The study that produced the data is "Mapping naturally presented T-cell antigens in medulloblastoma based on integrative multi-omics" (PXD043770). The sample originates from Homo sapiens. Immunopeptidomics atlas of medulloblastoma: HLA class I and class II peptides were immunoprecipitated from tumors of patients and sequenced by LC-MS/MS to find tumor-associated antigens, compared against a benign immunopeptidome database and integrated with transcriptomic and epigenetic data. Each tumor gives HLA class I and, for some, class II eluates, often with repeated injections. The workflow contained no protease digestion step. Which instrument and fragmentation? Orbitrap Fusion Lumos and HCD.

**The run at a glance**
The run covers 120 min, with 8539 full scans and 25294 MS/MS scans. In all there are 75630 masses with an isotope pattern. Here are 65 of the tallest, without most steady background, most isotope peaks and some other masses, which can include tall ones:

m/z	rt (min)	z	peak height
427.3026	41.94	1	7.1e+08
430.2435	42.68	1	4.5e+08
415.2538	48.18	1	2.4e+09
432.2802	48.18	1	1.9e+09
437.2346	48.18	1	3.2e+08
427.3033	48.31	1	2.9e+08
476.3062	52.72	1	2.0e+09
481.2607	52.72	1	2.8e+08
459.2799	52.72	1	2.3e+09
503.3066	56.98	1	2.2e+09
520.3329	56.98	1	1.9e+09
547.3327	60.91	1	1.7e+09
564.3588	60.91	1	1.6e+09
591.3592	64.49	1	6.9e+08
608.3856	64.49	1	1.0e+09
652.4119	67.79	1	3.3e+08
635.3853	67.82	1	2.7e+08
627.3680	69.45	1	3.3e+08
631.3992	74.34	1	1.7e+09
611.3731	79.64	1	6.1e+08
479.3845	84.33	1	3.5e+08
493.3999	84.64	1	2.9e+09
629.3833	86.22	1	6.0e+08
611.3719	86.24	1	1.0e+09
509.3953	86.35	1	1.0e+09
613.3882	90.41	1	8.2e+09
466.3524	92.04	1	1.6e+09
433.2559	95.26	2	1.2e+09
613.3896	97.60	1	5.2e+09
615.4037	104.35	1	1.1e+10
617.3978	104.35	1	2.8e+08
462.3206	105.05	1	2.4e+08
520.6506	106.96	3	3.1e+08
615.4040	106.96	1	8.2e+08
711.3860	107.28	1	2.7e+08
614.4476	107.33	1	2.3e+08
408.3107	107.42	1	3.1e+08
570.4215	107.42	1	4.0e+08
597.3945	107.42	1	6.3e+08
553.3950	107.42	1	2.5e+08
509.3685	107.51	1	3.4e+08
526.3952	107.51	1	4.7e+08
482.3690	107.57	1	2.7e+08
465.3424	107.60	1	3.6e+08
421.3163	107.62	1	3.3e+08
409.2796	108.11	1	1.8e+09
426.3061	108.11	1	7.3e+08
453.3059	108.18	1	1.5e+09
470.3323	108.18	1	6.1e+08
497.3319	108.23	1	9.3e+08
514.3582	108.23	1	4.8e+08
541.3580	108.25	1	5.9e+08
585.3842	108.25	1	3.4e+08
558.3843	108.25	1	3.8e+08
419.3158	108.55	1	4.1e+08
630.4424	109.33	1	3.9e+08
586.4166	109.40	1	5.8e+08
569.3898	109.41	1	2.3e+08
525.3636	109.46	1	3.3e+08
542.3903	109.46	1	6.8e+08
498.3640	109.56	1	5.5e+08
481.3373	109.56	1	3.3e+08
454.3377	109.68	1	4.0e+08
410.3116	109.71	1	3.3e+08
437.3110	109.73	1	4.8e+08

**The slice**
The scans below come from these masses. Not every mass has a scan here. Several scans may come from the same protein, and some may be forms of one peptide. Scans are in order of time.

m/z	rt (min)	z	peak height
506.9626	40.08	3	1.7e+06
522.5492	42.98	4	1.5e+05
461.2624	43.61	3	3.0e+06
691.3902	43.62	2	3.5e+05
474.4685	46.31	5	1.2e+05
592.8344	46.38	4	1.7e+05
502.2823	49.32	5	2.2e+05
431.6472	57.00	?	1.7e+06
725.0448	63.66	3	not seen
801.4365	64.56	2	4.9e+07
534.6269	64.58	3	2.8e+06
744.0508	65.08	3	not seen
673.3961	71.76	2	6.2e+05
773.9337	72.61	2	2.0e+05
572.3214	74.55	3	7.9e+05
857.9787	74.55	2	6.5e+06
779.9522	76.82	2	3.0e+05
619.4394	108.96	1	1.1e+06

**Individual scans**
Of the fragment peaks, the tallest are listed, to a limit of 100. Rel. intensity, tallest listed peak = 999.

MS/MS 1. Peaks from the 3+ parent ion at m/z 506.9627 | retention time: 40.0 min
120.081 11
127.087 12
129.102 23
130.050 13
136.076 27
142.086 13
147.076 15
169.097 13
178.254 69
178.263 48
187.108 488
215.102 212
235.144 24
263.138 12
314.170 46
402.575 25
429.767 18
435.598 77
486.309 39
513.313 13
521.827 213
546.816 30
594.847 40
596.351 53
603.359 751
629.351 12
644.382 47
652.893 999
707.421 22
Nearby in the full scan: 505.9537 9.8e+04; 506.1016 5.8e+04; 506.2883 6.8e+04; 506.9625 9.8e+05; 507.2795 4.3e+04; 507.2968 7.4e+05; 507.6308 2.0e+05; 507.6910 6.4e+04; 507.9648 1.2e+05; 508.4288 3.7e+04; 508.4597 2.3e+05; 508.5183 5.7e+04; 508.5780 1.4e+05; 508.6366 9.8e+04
Putative peptide: DVVYALKRQGRTL - strong, 90%
Labelled peaks: 136.076 immonium Y, 187.108 a2, 215.102 b2, 235.144 internal VY-CO, 263.138 internal VY, 314.170 b3, 402.575 y10+++, 429.767 y7++, 435.598 y11+++, 486.309 y8++, 513.313 y9-NH3++, 521.827 y9++, 594.847 y10-NH3++, 603.359 y10++, 644.382 y11-NH3++, 652.893 y11++

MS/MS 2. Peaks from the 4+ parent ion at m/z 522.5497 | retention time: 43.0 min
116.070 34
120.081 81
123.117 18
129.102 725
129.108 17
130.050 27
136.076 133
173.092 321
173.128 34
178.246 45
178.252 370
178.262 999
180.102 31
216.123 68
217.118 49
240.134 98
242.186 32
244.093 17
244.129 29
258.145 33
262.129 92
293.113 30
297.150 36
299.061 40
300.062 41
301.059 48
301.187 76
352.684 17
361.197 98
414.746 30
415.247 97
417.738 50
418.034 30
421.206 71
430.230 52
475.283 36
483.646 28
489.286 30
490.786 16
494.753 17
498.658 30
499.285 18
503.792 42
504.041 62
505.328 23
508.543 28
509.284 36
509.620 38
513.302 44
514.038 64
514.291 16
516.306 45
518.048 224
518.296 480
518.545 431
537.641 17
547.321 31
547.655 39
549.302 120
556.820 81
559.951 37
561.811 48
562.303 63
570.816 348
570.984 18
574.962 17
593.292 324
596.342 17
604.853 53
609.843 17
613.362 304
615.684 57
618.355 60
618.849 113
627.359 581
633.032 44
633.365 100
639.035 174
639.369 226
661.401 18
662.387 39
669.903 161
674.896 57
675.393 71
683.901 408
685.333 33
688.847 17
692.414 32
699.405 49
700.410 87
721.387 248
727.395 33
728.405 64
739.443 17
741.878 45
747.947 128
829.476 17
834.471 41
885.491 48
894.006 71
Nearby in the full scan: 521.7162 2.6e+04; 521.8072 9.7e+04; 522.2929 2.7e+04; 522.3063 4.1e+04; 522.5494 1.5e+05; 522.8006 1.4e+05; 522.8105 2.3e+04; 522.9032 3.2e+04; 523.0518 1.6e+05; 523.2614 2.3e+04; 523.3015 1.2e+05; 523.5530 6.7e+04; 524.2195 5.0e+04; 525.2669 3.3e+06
Putative peptide: QPPRARITGYIIKYEKPG - very strong, 99%
Labelled peaks: 136.076 immonium Y, 173.092 y2, 240.134 internal EK-H2O, 242.186 internal IK, 258.145 internal EK, 293.113 internal YE, 297.150 y5++, 301.187 y3, 352.684 y6-NH3++, 361.197 y6++, 417.738 y7++, 421.206 internal KYE, 430.230 y4, 489.286 b9++, 518.048 p-H2O++++, 518.296 p-NH3++++, 518.545 p-NH3++++ isotope, 549.302 internal KYEK, 561.811 b10-H2O++, 562.303 b10-NH3++, 570.816 b10++, 593.292 y5, 596.342 b15+++, 618.355 b11-H2O++, 618.849 b11-NH3++, 627.359 b11++, 639.035 b16+++, 639.369 b16+++ isotope, 674.896 b12-H2O++, 675.393 b12-NH3++, 683.901 b12++, 721.387 y6, 747.947 b13++, 829.476 b14++, 834.471 y7, 885.491 b15-NH3++, 894.006 b15++

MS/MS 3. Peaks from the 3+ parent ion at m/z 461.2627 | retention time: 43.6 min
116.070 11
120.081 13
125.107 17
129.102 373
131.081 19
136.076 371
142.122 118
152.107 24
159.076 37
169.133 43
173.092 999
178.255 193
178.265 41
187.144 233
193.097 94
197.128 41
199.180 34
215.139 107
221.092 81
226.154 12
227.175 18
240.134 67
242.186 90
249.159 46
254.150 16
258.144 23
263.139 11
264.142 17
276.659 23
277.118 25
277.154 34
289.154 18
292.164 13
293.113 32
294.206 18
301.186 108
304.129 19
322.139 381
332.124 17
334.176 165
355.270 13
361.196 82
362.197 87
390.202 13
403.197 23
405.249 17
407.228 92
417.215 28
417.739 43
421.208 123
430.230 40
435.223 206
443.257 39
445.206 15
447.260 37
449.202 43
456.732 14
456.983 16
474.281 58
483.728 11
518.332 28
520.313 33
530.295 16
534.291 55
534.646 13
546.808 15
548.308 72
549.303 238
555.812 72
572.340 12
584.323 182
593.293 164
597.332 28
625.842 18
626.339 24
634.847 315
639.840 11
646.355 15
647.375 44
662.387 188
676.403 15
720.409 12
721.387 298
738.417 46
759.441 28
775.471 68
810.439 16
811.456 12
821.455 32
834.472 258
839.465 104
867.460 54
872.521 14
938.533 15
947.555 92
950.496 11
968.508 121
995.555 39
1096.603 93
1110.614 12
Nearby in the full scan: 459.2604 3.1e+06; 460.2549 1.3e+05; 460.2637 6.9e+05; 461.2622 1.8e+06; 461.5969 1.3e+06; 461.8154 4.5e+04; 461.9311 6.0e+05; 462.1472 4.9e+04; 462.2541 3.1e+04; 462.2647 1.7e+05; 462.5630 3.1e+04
Relative to scan 2, this peptide measures about 705.40 Da lighter. Shared peaks include scan 2's y2, y3, y4, y5, y6, y6++, y7 and y7++.
Putative peptide: ITGYIIKYEKPG - very strong, 99%
Labelled peaks: 131.081 internal TG-CO, 136.076 immonium Y, 159.076 internal TG, 173.092 y2, 187.144 a2, 193.097 internal GY-CO, 197.128 b2-H2O, 199.180 internal II-CO, 215.139 b2, 221.092 internal GY, 226.154 internal KP, 227.175 internal II, 240.134 internal EK-H2O, 242.186 internal IK, 249.159 internal YI-CO, 254.150 b3-H2O, 258.144 internal EK, 277.154 internal YI, 292.164 internal KY, 293.113 internal YE, 301.186 y3, 304.129 internal TGY-H2O, 322.139 internal TGY, 334.176 internal GYI, 355.270 internal IIK, 361.196 y6++, 403.197 internal KYE-H2O, 405.249 internal IKY, 407.228 a4, 417.215 b4-H2O, 417.739 y7++, 421.208 internal KYE, 430.230 y4, 435.223 b4, 447.260 internal GYII, 474.281 y8++, 518.332 internal YIIK, 520.313 a5, 530.295 b5-H2O, 534.291 internal IKYE, 546.808 y9-H2O++, 548.308 b5, 549.303 internal KYEK, 555.812 y9++, 584.323 y10++, 593.293 y5, 625.842 y11-H2O++, 626.339 y11-NH3++, 634.847 y11++, 721.387 y6, 834.472 y7, 947.555 y8, 1110.614 y9

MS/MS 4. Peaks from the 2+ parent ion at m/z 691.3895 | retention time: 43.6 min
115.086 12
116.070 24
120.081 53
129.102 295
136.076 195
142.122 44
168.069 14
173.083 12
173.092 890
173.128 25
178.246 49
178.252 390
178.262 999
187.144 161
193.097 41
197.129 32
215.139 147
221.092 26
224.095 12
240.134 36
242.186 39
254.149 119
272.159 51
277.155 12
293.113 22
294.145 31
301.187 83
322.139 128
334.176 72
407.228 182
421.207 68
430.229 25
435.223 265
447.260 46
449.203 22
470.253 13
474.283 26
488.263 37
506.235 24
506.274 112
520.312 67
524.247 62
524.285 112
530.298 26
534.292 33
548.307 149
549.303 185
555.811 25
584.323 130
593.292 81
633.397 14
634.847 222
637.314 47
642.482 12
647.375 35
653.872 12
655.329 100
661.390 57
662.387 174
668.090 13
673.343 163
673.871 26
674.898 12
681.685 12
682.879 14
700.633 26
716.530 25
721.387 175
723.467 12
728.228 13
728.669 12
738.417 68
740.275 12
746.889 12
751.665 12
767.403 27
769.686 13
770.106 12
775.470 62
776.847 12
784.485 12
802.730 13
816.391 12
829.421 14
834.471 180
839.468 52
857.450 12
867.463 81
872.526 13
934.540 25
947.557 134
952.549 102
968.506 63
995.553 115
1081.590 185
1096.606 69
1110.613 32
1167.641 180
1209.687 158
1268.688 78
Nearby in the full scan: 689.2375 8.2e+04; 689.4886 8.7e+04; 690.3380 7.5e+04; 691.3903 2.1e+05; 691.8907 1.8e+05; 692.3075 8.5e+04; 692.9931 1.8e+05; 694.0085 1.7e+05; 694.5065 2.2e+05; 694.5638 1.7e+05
Same neutral mass as scan 3, in a different charge state and at about the same time. Shared peaks include scan 3's y6, y7, y8, y8++, y9, y9++, y10++ and y11++.
Putative peptide: ITGYIIKYEKPG - very strong, 99%
Labelled peaks: 136.076 immonium Y, 173.092 y2, 187.144 a2, 193.097 internal GY-CO, 197.129 b2-H2O, 215.139 b2, 221.092 internal GY, 242.186 internal IK, 254.149 b3-H2O, 272.159 b3, 277.155 internal YI, 293.113 internal YE, 301.187 y3, 322.139 internal TGY, 334.176 internal GYI, 407.228 a4, 421.207 internal KYE, 430.229 y4, 435.223 b4, 447.260 internal GYII, 474.283 y8++, 520.312 a5, 530.298 b5-H2O, 534.292 internal IKYE, 548.307 b5, 549.303 internal KYEK, 555.811 y9++, 584.323 y10++, 593.292 y5, 633.397 a6, 634.847 y11++, 653.872 b11++, 661.390 b6, 682.879 p-NH3++, 721.387 y6, 834.471 y7, 934.540 b8-H2O, 947.557 y8, 952.549 b8, 1081.590 b9, 1110.613 y9, 1167.641 y10, 1209.687 b10, 1268.688 y11

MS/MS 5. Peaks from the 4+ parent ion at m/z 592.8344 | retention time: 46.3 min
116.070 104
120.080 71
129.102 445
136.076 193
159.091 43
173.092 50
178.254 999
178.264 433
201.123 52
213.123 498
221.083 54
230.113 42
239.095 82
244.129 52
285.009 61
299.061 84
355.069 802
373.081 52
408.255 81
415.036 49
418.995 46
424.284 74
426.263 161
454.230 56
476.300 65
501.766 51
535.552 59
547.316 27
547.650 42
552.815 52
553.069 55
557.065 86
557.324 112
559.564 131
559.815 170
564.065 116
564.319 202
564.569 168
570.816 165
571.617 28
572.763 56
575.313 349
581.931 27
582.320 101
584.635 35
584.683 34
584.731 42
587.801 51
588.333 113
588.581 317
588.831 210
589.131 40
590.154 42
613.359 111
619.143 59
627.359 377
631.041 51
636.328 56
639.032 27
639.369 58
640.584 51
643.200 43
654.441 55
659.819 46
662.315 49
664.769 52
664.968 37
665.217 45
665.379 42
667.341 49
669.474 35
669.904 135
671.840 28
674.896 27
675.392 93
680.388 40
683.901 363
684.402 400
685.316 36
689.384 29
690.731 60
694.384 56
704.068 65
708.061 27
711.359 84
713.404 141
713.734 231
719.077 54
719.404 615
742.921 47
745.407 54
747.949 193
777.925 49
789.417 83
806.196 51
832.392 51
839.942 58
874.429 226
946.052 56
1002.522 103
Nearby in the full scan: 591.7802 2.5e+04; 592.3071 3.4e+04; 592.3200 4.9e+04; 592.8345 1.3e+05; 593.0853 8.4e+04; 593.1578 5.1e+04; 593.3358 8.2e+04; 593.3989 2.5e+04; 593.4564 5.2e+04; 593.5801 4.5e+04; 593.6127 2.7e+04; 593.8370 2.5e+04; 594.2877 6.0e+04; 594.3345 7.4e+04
Against scan 2, this peptide measures about 281.14 Da heavier. Recurring here: that scan's b10++, b11++, b12++, b13++ and b16+++. Moved by the same mass, divided by the ion's charge: scan 2's y2 to 454.230 (y5 here), y3 to 582.320 (y6 here), y5 to 874.429 (y8 here), y6 to 1002.522 (y9 here), y6++ to 501.766 (y9++ here).
Putative peptide: QPPRARITGYIIKYEKPGSPP - strong, 90%
Labelled peaks: 116.070 y1, 136.076 immonium Y, 213.123 y2, 454.230 y5, 501.766 y9++, 564.319 y6-H2O, 570.816 b10++, 582.320 y6, 588.333 p-H2O++++, 588.581 p-NH3++++, 588.831 p-NH3++++ isotope, 627.359 b11++, 639.032 b16+++, 639.369 b16+++ isotope, 674.896 b12-H2O++, 675.392 b12-NH3++, 683.901 b12++, 684.402 b12++ isotope, 689.384 b6-NH3, 719.404 b19+++, 747.949 b13++, 874.429 y8, 1002.522 y9

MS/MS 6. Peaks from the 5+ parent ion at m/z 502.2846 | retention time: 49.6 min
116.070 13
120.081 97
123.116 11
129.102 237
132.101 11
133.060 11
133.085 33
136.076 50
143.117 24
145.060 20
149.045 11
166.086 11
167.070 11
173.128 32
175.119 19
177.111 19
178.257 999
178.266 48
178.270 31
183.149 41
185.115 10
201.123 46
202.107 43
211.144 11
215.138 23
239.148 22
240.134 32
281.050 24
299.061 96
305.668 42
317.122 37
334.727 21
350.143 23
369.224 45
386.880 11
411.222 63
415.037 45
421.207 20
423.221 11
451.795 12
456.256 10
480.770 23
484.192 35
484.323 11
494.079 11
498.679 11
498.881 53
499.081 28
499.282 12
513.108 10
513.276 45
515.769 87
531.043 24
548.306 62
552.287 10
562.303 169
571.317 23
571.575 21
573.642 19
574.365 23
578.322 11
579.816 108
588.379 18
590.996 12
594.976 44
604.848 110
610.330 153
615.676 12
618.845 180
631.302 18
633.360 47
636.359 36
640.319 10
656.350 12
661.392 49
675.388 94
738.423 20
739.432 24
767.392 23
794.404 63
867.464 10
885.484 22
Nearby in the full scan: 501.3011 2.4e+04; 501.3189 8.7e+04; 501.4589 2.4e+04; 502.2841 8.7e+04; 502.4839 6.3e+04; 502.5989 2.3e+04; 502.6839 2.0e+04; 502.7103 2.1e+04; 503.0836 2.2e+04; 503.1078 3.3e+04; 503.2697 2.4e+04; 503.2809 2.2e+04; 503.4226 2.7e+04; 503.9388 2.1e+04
Putative peptide: (pyro)-QPPRARITGYIIKYEKPGSPPR - very strong, 99%
Labelled peaks: 136.076 immonium Y, 175.119 y1, 185.115 y3++, 305.668 y6++, 369.224 y3, 386.880 y10+++, 421.207 internal KYE, 456.256 y4, 480.770 b9++, 498.679 p-H2O^5, 498.881 p-NH3^5, 499.081 p-NH3^5 isotope, 499.282 p-NH3^5 2nd isotope, 513.276 y5, 515.769 y9++, 562.303 b10++, 579.816 y10++, 610.330 y6, 618.845 b11++, 633.360 b16+++, 636.359 y11++, 675.388 b12++, 738.423 y7, 739.432 b13++, 867.464 y8, 885.484 b15++

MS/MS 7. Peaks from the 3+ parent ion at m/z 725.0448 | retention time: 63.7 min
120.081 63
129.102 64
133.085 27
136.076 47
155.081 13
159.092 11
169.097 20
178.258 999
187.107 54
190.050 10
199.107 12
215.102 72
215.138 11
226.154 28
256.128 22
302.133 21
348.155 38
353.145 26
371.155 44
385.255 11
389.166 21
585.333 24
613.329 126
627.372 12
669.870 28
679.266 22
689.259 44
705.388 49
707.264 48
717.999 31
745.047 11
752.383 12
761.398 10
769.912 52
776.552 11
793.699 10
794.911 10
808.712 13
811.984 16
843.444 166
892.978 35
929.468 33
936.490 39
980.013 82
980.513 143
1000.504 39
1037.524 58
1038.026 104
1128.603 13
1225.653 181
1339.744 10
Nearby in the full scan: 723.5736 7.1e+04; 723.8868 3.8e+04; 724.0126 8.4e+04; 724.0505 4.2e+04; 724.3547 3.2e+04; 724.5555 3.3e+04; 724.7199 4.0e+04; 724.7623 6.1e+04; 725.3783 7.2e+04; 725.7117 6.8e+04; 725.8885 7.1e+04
Putative peptide: VDSSVFEALPKASEQAELPR - very strong, 99%
Labelled peaks: 120.081 immonium F, 187.107 a2, 215.102 b2, 226.154 internal PK, 302.133 b3, 348.155 internal FEA, 371.155 b4-H2O, 385.255 y3, 389.166 b4, 585.333 y5, 613.329 y11++, 669.870 y12++, 705.388 y13++, 761.398 y14-NH3++, 769.912 y14++, 843.444 y15++, 892.978 y16++, 929.468 y8, 936.490 y17++, 980.013 y18++, 980.513 y18++ isotope, 1000.504 y9, 1037.524 y19++, 1038.026 y19++ isotope, 1128.603 y10, 1225.653 y11

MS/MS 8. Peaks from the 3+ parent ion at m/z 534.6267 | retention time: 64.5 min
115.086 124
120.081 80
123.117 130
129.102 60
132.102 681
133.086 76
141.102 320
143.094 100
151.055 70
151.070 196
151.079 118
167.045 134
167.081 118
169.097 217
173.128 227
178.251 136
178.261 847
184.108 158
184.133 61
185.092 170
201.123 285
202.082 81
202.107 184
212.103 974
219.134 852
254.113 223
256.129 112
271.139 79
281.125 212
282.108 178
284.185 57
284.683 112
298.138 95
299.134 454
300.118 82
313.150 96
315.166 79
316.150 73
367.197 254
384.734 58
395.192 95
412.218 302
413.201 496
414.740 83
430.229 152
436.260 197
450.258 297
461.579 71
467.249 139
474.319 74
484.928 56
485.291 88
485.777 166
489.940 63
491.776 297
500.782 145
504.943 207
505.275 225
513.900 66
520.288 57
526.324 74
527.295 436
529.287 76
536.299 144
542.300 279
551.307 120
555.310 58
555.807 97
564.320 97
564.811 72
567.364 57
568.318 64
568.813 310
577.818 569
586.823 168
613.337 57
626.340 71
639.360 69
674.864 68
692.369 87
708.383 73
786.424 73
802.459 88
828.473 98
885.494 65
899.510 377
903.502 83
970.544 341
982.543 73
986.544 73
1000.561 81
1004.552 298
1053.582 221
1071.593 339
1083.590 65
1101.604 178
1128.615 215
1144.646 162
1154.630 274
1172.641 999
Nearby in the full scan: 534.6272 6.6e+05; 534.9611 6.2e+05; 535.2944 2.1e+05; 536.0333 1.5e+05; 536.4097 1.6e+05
Putative peptide: APSNLRFLATTPNSL - very strong, 99%
Labelled peaks: 120.081 immonium F, 132.102 y1, 141.102 a2, 167.081 internal PS-H2O, 169.097 b2, 184.108 internal PN-CO, 185.092 internal PS, 201.123 y2-H2O, 202.082 internal SN, 212.103 internal PN, 219.134 y2, 256.129 b3, 281.125 internal PSN-H2O, 299.134 internal PSN, 313.150 internal TPN, 315.166 y3-H2O, 316.150 y3-NH3, 412.218 y4-H2O, 413.201 y4-NH3, 430.229 y4, 450.258 b8++, 485.777 b9++, 527.295 b10-H2O++, 536.299 b10++, 551.307 y10-H2O++, 568.318 internal PSNLR, 577.818 b11-H2O++, 586.823 b11++, 626.340 b12-H2O++, 639.360 b6, 692.369 b13++, 708.383 y13-H2O++, 786.424 b7, 899.510 b8, 970.544 b9, 1053.582 b10-H2O, 1071.593 b10, 1101.604 y10-H2O, 1144.646 a11, 1154.630 b11-H2O, 1172.641 b11

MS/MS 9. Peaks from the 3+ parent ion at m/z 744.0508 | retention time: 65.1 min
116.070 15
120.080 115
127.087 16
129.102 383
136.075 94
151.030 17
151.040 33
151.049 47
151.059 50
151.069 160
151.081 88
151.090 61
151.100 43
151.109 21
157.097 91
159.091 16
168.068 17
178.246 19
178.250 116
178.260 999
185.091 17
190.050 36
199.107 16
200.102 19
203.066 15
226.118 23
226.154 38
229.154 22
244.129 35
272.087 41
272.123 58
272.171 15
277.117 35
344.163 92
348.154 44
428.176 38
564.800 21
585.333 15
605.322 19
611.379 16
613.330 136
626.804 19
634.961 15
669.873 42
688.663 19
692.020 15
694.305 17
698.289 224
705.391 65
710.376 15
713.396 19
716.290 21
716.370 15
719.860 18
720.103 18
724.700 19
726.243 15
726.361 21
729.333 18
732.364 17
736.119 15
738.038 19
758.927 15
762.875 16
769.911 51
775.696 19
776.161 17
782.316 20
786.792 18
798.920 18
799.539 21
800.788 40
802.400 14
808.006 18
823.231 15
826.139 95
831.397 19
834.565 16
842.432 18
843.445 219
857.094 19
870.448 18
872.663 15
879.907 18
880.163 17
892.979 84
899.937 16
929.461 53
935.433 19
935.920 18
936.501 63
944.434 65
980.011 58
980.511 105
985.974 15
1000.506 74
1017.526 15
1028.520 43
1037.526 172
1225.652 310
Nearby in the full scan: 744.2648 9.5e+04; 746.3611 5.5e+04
Compared with scan 7, this peptide measures about 57.02 Da heavier. Recurring here: scan 7's y12++, y13++, y14++, y15++, y16++, y17++, y18++ and y19++. Moved by the same mass: that scan's b2 to 272.123 (b3 here).
Putative peptide: GVDSSVFEALPKASEQAELPR - very strong, 99%
Labelled peaks: 120.080 immonium F, 129.102 a2, 157.097 b2, 244.129 a3, 272.123 b3, 272.171 y2, 348.154 internal FEA, 428.176 b5-H2O, 564.800 y10++, 585.333 y5, 613.330 y11++, 669.873 y12++, 692.020 y19+++, 705.391 y13++, 713.396 y6, 738.038 p-H2O+++, 769.911 y14++, 842.432 y7, 843.445 y15++, 892.979 y16++, 929.461 y8, 936.501 y17++, 980.011 y18++, 980.511 y18++ isotope, 1000.506 y9, 1028.520 b20++, 1037.526 y19++, 1225.652 y11

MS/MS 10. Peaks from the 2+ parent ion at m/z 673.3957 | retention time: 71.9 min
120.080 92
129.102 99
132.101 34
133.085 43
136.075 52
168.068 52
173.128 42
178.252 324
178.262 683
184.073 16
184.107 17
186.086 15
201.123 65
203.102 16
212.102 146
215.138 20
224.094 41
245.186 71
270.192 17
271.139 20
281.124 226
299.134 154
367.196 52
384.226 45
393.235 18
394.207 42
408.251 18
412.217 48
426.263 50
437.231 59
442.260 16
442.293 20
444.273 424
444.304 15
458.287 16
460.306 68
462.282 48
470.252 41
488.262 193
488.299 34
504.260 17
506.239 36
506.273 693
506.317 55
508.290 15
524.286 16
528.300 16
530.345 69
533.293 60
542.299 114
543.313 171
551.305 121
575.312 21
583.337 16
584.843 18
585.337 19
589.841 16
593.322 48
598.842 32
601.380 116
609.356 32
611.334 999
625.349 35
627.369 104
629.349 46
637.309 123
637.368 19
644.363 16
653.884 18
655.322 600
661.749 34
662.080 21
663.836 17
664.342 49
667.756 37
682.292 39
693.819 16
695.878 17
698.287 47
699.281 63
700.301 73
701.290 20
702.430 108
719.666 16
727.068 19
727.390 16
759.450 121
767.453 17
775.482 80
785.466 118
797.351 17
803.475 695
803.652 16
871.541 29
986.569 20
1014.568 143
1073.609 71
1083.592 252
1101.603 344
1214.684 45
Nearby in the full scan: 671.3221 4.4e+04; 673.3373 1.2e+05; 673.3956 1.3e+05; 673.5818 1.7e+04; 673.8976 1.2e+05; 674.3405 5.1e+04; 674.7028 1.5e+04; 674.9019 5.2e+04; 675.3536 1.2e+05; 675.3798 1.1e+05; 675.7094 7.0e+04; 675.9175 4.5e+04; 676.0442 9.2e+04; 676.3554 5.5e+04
Putative peptide: LRFLATTPNSLL - very strong, 99%
Labelled peaks: 120.080 immonium F, 132.101 y1, 245.186 y2, 270.192 b2, 281.124 internal PNS-H2O, 299.134 internal PNS, 393.235 b7-H2O++, 412.217 internal PNSL, 488.299 internal RFLA, 530.345 b4, 542.299 b10-H2O++, 543.313 y5, 551.305 b10++, 598.842 b11-H2O++, 601.380 b5, 644.363 y6, 702.430 b6, 727.390 y7-H2O, 775.482 a7, 785.466 b7-H2O, 803.475 b7, 1014.568 b9, 1073.609 a10, 1083.592 b10-H2O, 1101.603 b10, 1214.684 b11

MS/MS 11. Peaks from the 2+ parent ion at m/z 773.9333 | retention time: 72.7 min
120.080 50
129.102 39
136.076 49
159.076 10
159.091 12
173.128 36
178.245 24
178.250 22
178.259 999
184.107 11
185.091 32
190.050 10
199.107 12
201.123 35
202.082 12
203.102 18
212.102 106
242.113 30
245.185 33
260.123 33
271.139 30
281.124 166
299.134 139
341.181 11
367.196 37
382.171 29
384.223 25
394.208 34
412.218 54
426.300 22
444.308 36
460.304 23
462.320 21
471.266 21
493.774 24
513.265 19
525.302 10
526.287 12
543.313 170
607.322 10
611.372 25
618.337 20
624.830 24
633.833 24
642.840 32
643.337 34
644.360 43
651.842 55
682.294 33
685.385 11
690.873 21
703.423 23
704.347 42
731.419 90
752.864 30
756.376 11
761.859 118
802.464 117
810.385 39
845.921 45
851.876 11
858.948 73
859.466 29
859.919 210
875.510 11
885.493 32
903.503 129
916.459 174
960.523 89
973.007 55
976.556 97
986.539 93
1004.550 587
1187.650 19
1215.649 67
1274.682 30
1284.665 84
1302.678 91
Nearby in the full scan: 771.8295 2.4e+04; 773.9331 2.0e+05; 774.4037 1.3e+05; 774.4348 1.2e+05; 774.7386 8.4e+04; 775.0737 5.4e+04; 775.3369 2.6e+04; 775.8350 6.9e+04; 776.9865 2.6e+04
Against scan 10, this peptide measures about 201.08 Da heavier. The peaks in common include that scan's y2, y5 and y6. Shifted by that mass: that scan's b2 to 471.266 (b4 here), b4 to 731.419 (b6 here), b6 to 903.503 (b8 here), b7 to 1004.550 (b9 here), b9 to 1215.649 (b11 here).
Putative peptide: SNLRFLATTPNSLL - very strong, 99%
Labelled peaks: 120.080 immonium F, 202.082 b2, 245.185 y2, 281.124 internal PNS-H2O, 299.134 internal PNS, 412.218 internal PNSL, 471.266 b4, 493.774 b9-H2O++, 525.302 y5-H2O, 526.287 y5-NH3, 543.313 y5, 618.337 b5, 642.840 b12-H2O++, 643.337 b12-H2O++ isotope, 644.360 y6, 651.842 b12++, 703.423 a6, 731.419 b6, 875.510 a8, 885.493 b8-H2O, 903.503 b8, 976.556 a9, 986.539 b9-H2O, 1004.550 b9, 1187.650 a11, 1215.649 b11, 1274.682 a12, 1284.665 b12-H2O, 1302.678 b12

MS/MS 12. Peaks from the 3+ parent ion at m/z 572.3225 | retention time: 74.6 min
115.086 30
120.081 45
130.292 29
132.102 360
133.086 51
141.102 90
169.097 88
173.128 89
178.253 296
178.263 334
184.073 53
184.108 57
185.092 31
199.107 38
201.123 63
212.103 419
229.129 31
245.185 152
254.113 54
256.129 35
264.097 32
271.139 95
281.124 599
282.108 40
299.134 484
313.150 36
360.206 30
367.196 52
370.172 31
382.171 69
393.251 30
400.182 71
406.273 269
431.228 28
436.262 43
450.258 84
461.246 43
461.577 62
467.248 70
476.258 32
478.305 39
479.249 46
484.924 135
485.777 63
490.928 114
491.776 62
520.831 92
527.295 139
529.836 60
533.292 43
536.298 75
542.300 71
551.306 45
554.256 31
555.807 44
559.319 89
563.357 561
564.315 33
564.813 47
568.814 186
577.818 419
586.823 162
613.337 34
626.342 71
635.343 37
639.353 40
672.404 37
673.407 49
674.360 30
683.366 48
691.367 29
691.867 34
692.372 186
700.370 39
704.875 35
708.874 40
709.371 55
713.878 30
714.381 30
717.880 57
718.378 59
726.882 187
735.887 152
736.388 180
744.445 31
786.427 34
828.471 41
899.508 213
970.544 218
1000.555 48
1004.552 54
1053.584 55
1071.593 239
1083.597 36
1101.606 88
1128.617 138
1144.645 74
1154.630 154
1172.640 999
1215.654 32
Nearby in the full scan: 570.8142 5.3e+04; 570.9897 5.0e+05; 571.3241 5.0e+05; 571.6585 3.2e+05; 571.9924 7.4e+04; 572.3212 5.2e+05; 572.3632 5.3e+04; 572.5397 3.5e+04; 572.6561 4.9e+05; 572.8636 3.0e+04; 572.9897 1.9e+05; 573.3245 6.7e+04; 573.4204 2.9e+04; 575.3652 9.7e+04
Relative to scan 8, this peptide measures about 113.09 Da heavier. Recurring here: scan 8's b9, b9++, b10, b10++, b11, b11++, b13++ and y1.
Putative peptide: APSNLRFLATTPNSLL - very strong, 99%
Labelled peaks: 120.081 immonium F, 132.102 y1, 141.102 a2, 169.097 b2, 173.128 internal SL-CO, 184.108 internal PN-CO, 185.092 internal PS, 199.107 internal TP, 201.123 internal SL, 212.103 internal PN, 245.185 y2, 256.129 b3, 281.124 internal PSN-H2O, 299.134 internal PSN, 313.150 internal TPN, 370.172 b4, 400.182 internal TPNS, 450.258 b8++, 485.777 b9++, 527.295 b10-H2O++, 536.298 b10++, 577.818 b11-H2O++, 586.823 b11++, 639.353 b6, 683.366 b13-H2O++, 692.372 b13++, 726.882 b14-H2O++, 735.887 b14++, 736.388 b14++ isotope, 786.427 b7, 899.508 b8, 970.544 b9, 1053.584 b10-H2O, 1071.593 b10, 1144.645 a11, 1154.630 b11-H2O, 1172.640 b11

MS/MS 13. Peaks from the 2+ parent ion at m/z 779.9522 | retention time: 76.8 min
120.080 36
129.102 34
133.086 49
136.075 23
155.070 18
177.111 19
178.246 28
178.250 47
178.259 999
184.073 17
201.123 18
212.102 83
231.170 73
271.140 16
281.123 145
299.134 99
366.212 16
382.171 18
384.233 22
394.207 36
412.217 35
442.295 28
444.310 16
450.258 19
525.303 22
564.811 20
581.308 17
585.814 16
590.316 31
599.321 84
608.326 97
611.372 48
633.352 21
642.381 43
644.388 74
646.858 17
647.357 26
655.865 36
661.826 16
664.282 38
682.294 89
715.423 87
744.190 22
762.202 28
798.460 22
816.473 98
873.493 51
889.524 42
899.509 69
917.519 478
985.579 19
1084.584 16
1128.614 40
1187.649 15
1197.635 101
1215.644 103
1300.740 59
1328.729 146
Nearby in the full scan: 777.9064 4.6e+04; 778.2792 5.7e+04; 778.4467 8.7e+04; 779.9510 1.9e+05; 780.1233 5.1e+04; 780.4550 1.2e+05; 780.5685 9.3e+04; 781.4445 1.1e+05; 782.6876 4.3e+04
Putative peptide: NLRFLATTPNSLLV - very strong, 99%
Labelled peaks: 120.080 immonium F, 201.123 internal SL, 212.102 internal PN, 231.170 y2, 281.123 internal PNS-H2O, 299.134 internal PNS, 384.233 b3, 412.217 internal PNSL, 450.258 b8-H2O++, 525.303 internal PNSLL, 564.811 b10++, 599.321 b11-H2O++, 608.326 b11++, 642.381 y6, 644.388 b5, 655.865 b12-H2O++, 715.423 b6, 798.460 b7-H2O, 816.473 b7, 889.524 a8, 899.509 b8-H2O, 917.519 b8, 1128.614 b10, 1187.649 a11, 1197.635 b11-H2O, 1215.644 b11, 1300.740 a12, 1328.729 b12

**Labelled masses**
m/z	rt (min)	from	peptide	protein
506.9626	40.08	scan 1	DVVYALKRQGRTL	H4C1
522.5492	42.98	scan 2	QPPRARITGYIIKYEKPG	FN1
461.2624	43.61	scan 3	ITGYIIKYEKPG	FN1
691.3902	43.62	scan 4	ITGYIIKYEKPG	FN1
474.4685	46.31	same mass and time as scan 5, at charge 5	QPPRARITGYIIKYEKPGSPP	FN1
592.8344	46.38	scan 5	QPPRARITGYIIKYEKPGSPP	FN1
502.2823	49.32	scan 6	(pyro)-QPPRARITGYIIKYEKPGSPPR	FN1
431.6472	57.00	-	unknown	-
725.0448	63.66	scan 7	VDSSVFEALPKASEQAELPR	OAF
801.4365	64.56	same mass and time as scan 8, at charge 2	APSNLRFLATTPNSL	FN1
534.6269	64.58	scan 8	APSNLRFLATTPNSL	FN1
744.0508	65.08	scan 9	GVDSSVFEALPKASEQAELPR	OAF
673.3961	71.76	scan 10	LRFLATTPNSLL	FN1
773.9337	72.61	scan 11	SNLRFLATTPNSLL	FN1
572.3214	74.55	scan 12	APSNLRFLATTPNSLL	FN1
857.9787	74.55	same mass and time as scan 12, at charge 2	APSNLRFLATTPNSLL	FN1
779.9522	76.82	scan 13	NLRFLATTPNSLLV	FN1
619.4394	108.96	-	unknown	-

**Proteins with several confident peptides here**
- Scans 2, 3, 4, 5, 6, 8, 10, 11, 12 and 13: 9 peptides of Fibronectin (FN1, P02751). These scans cover residues 1996-2012 and 2015-2036 of its 2477 residues.
- Scans 7 and 9: 2 peptides of Out at first protein homolog (OAF, Q86UD1). These scans cover residues 183-203 of its 273 residues.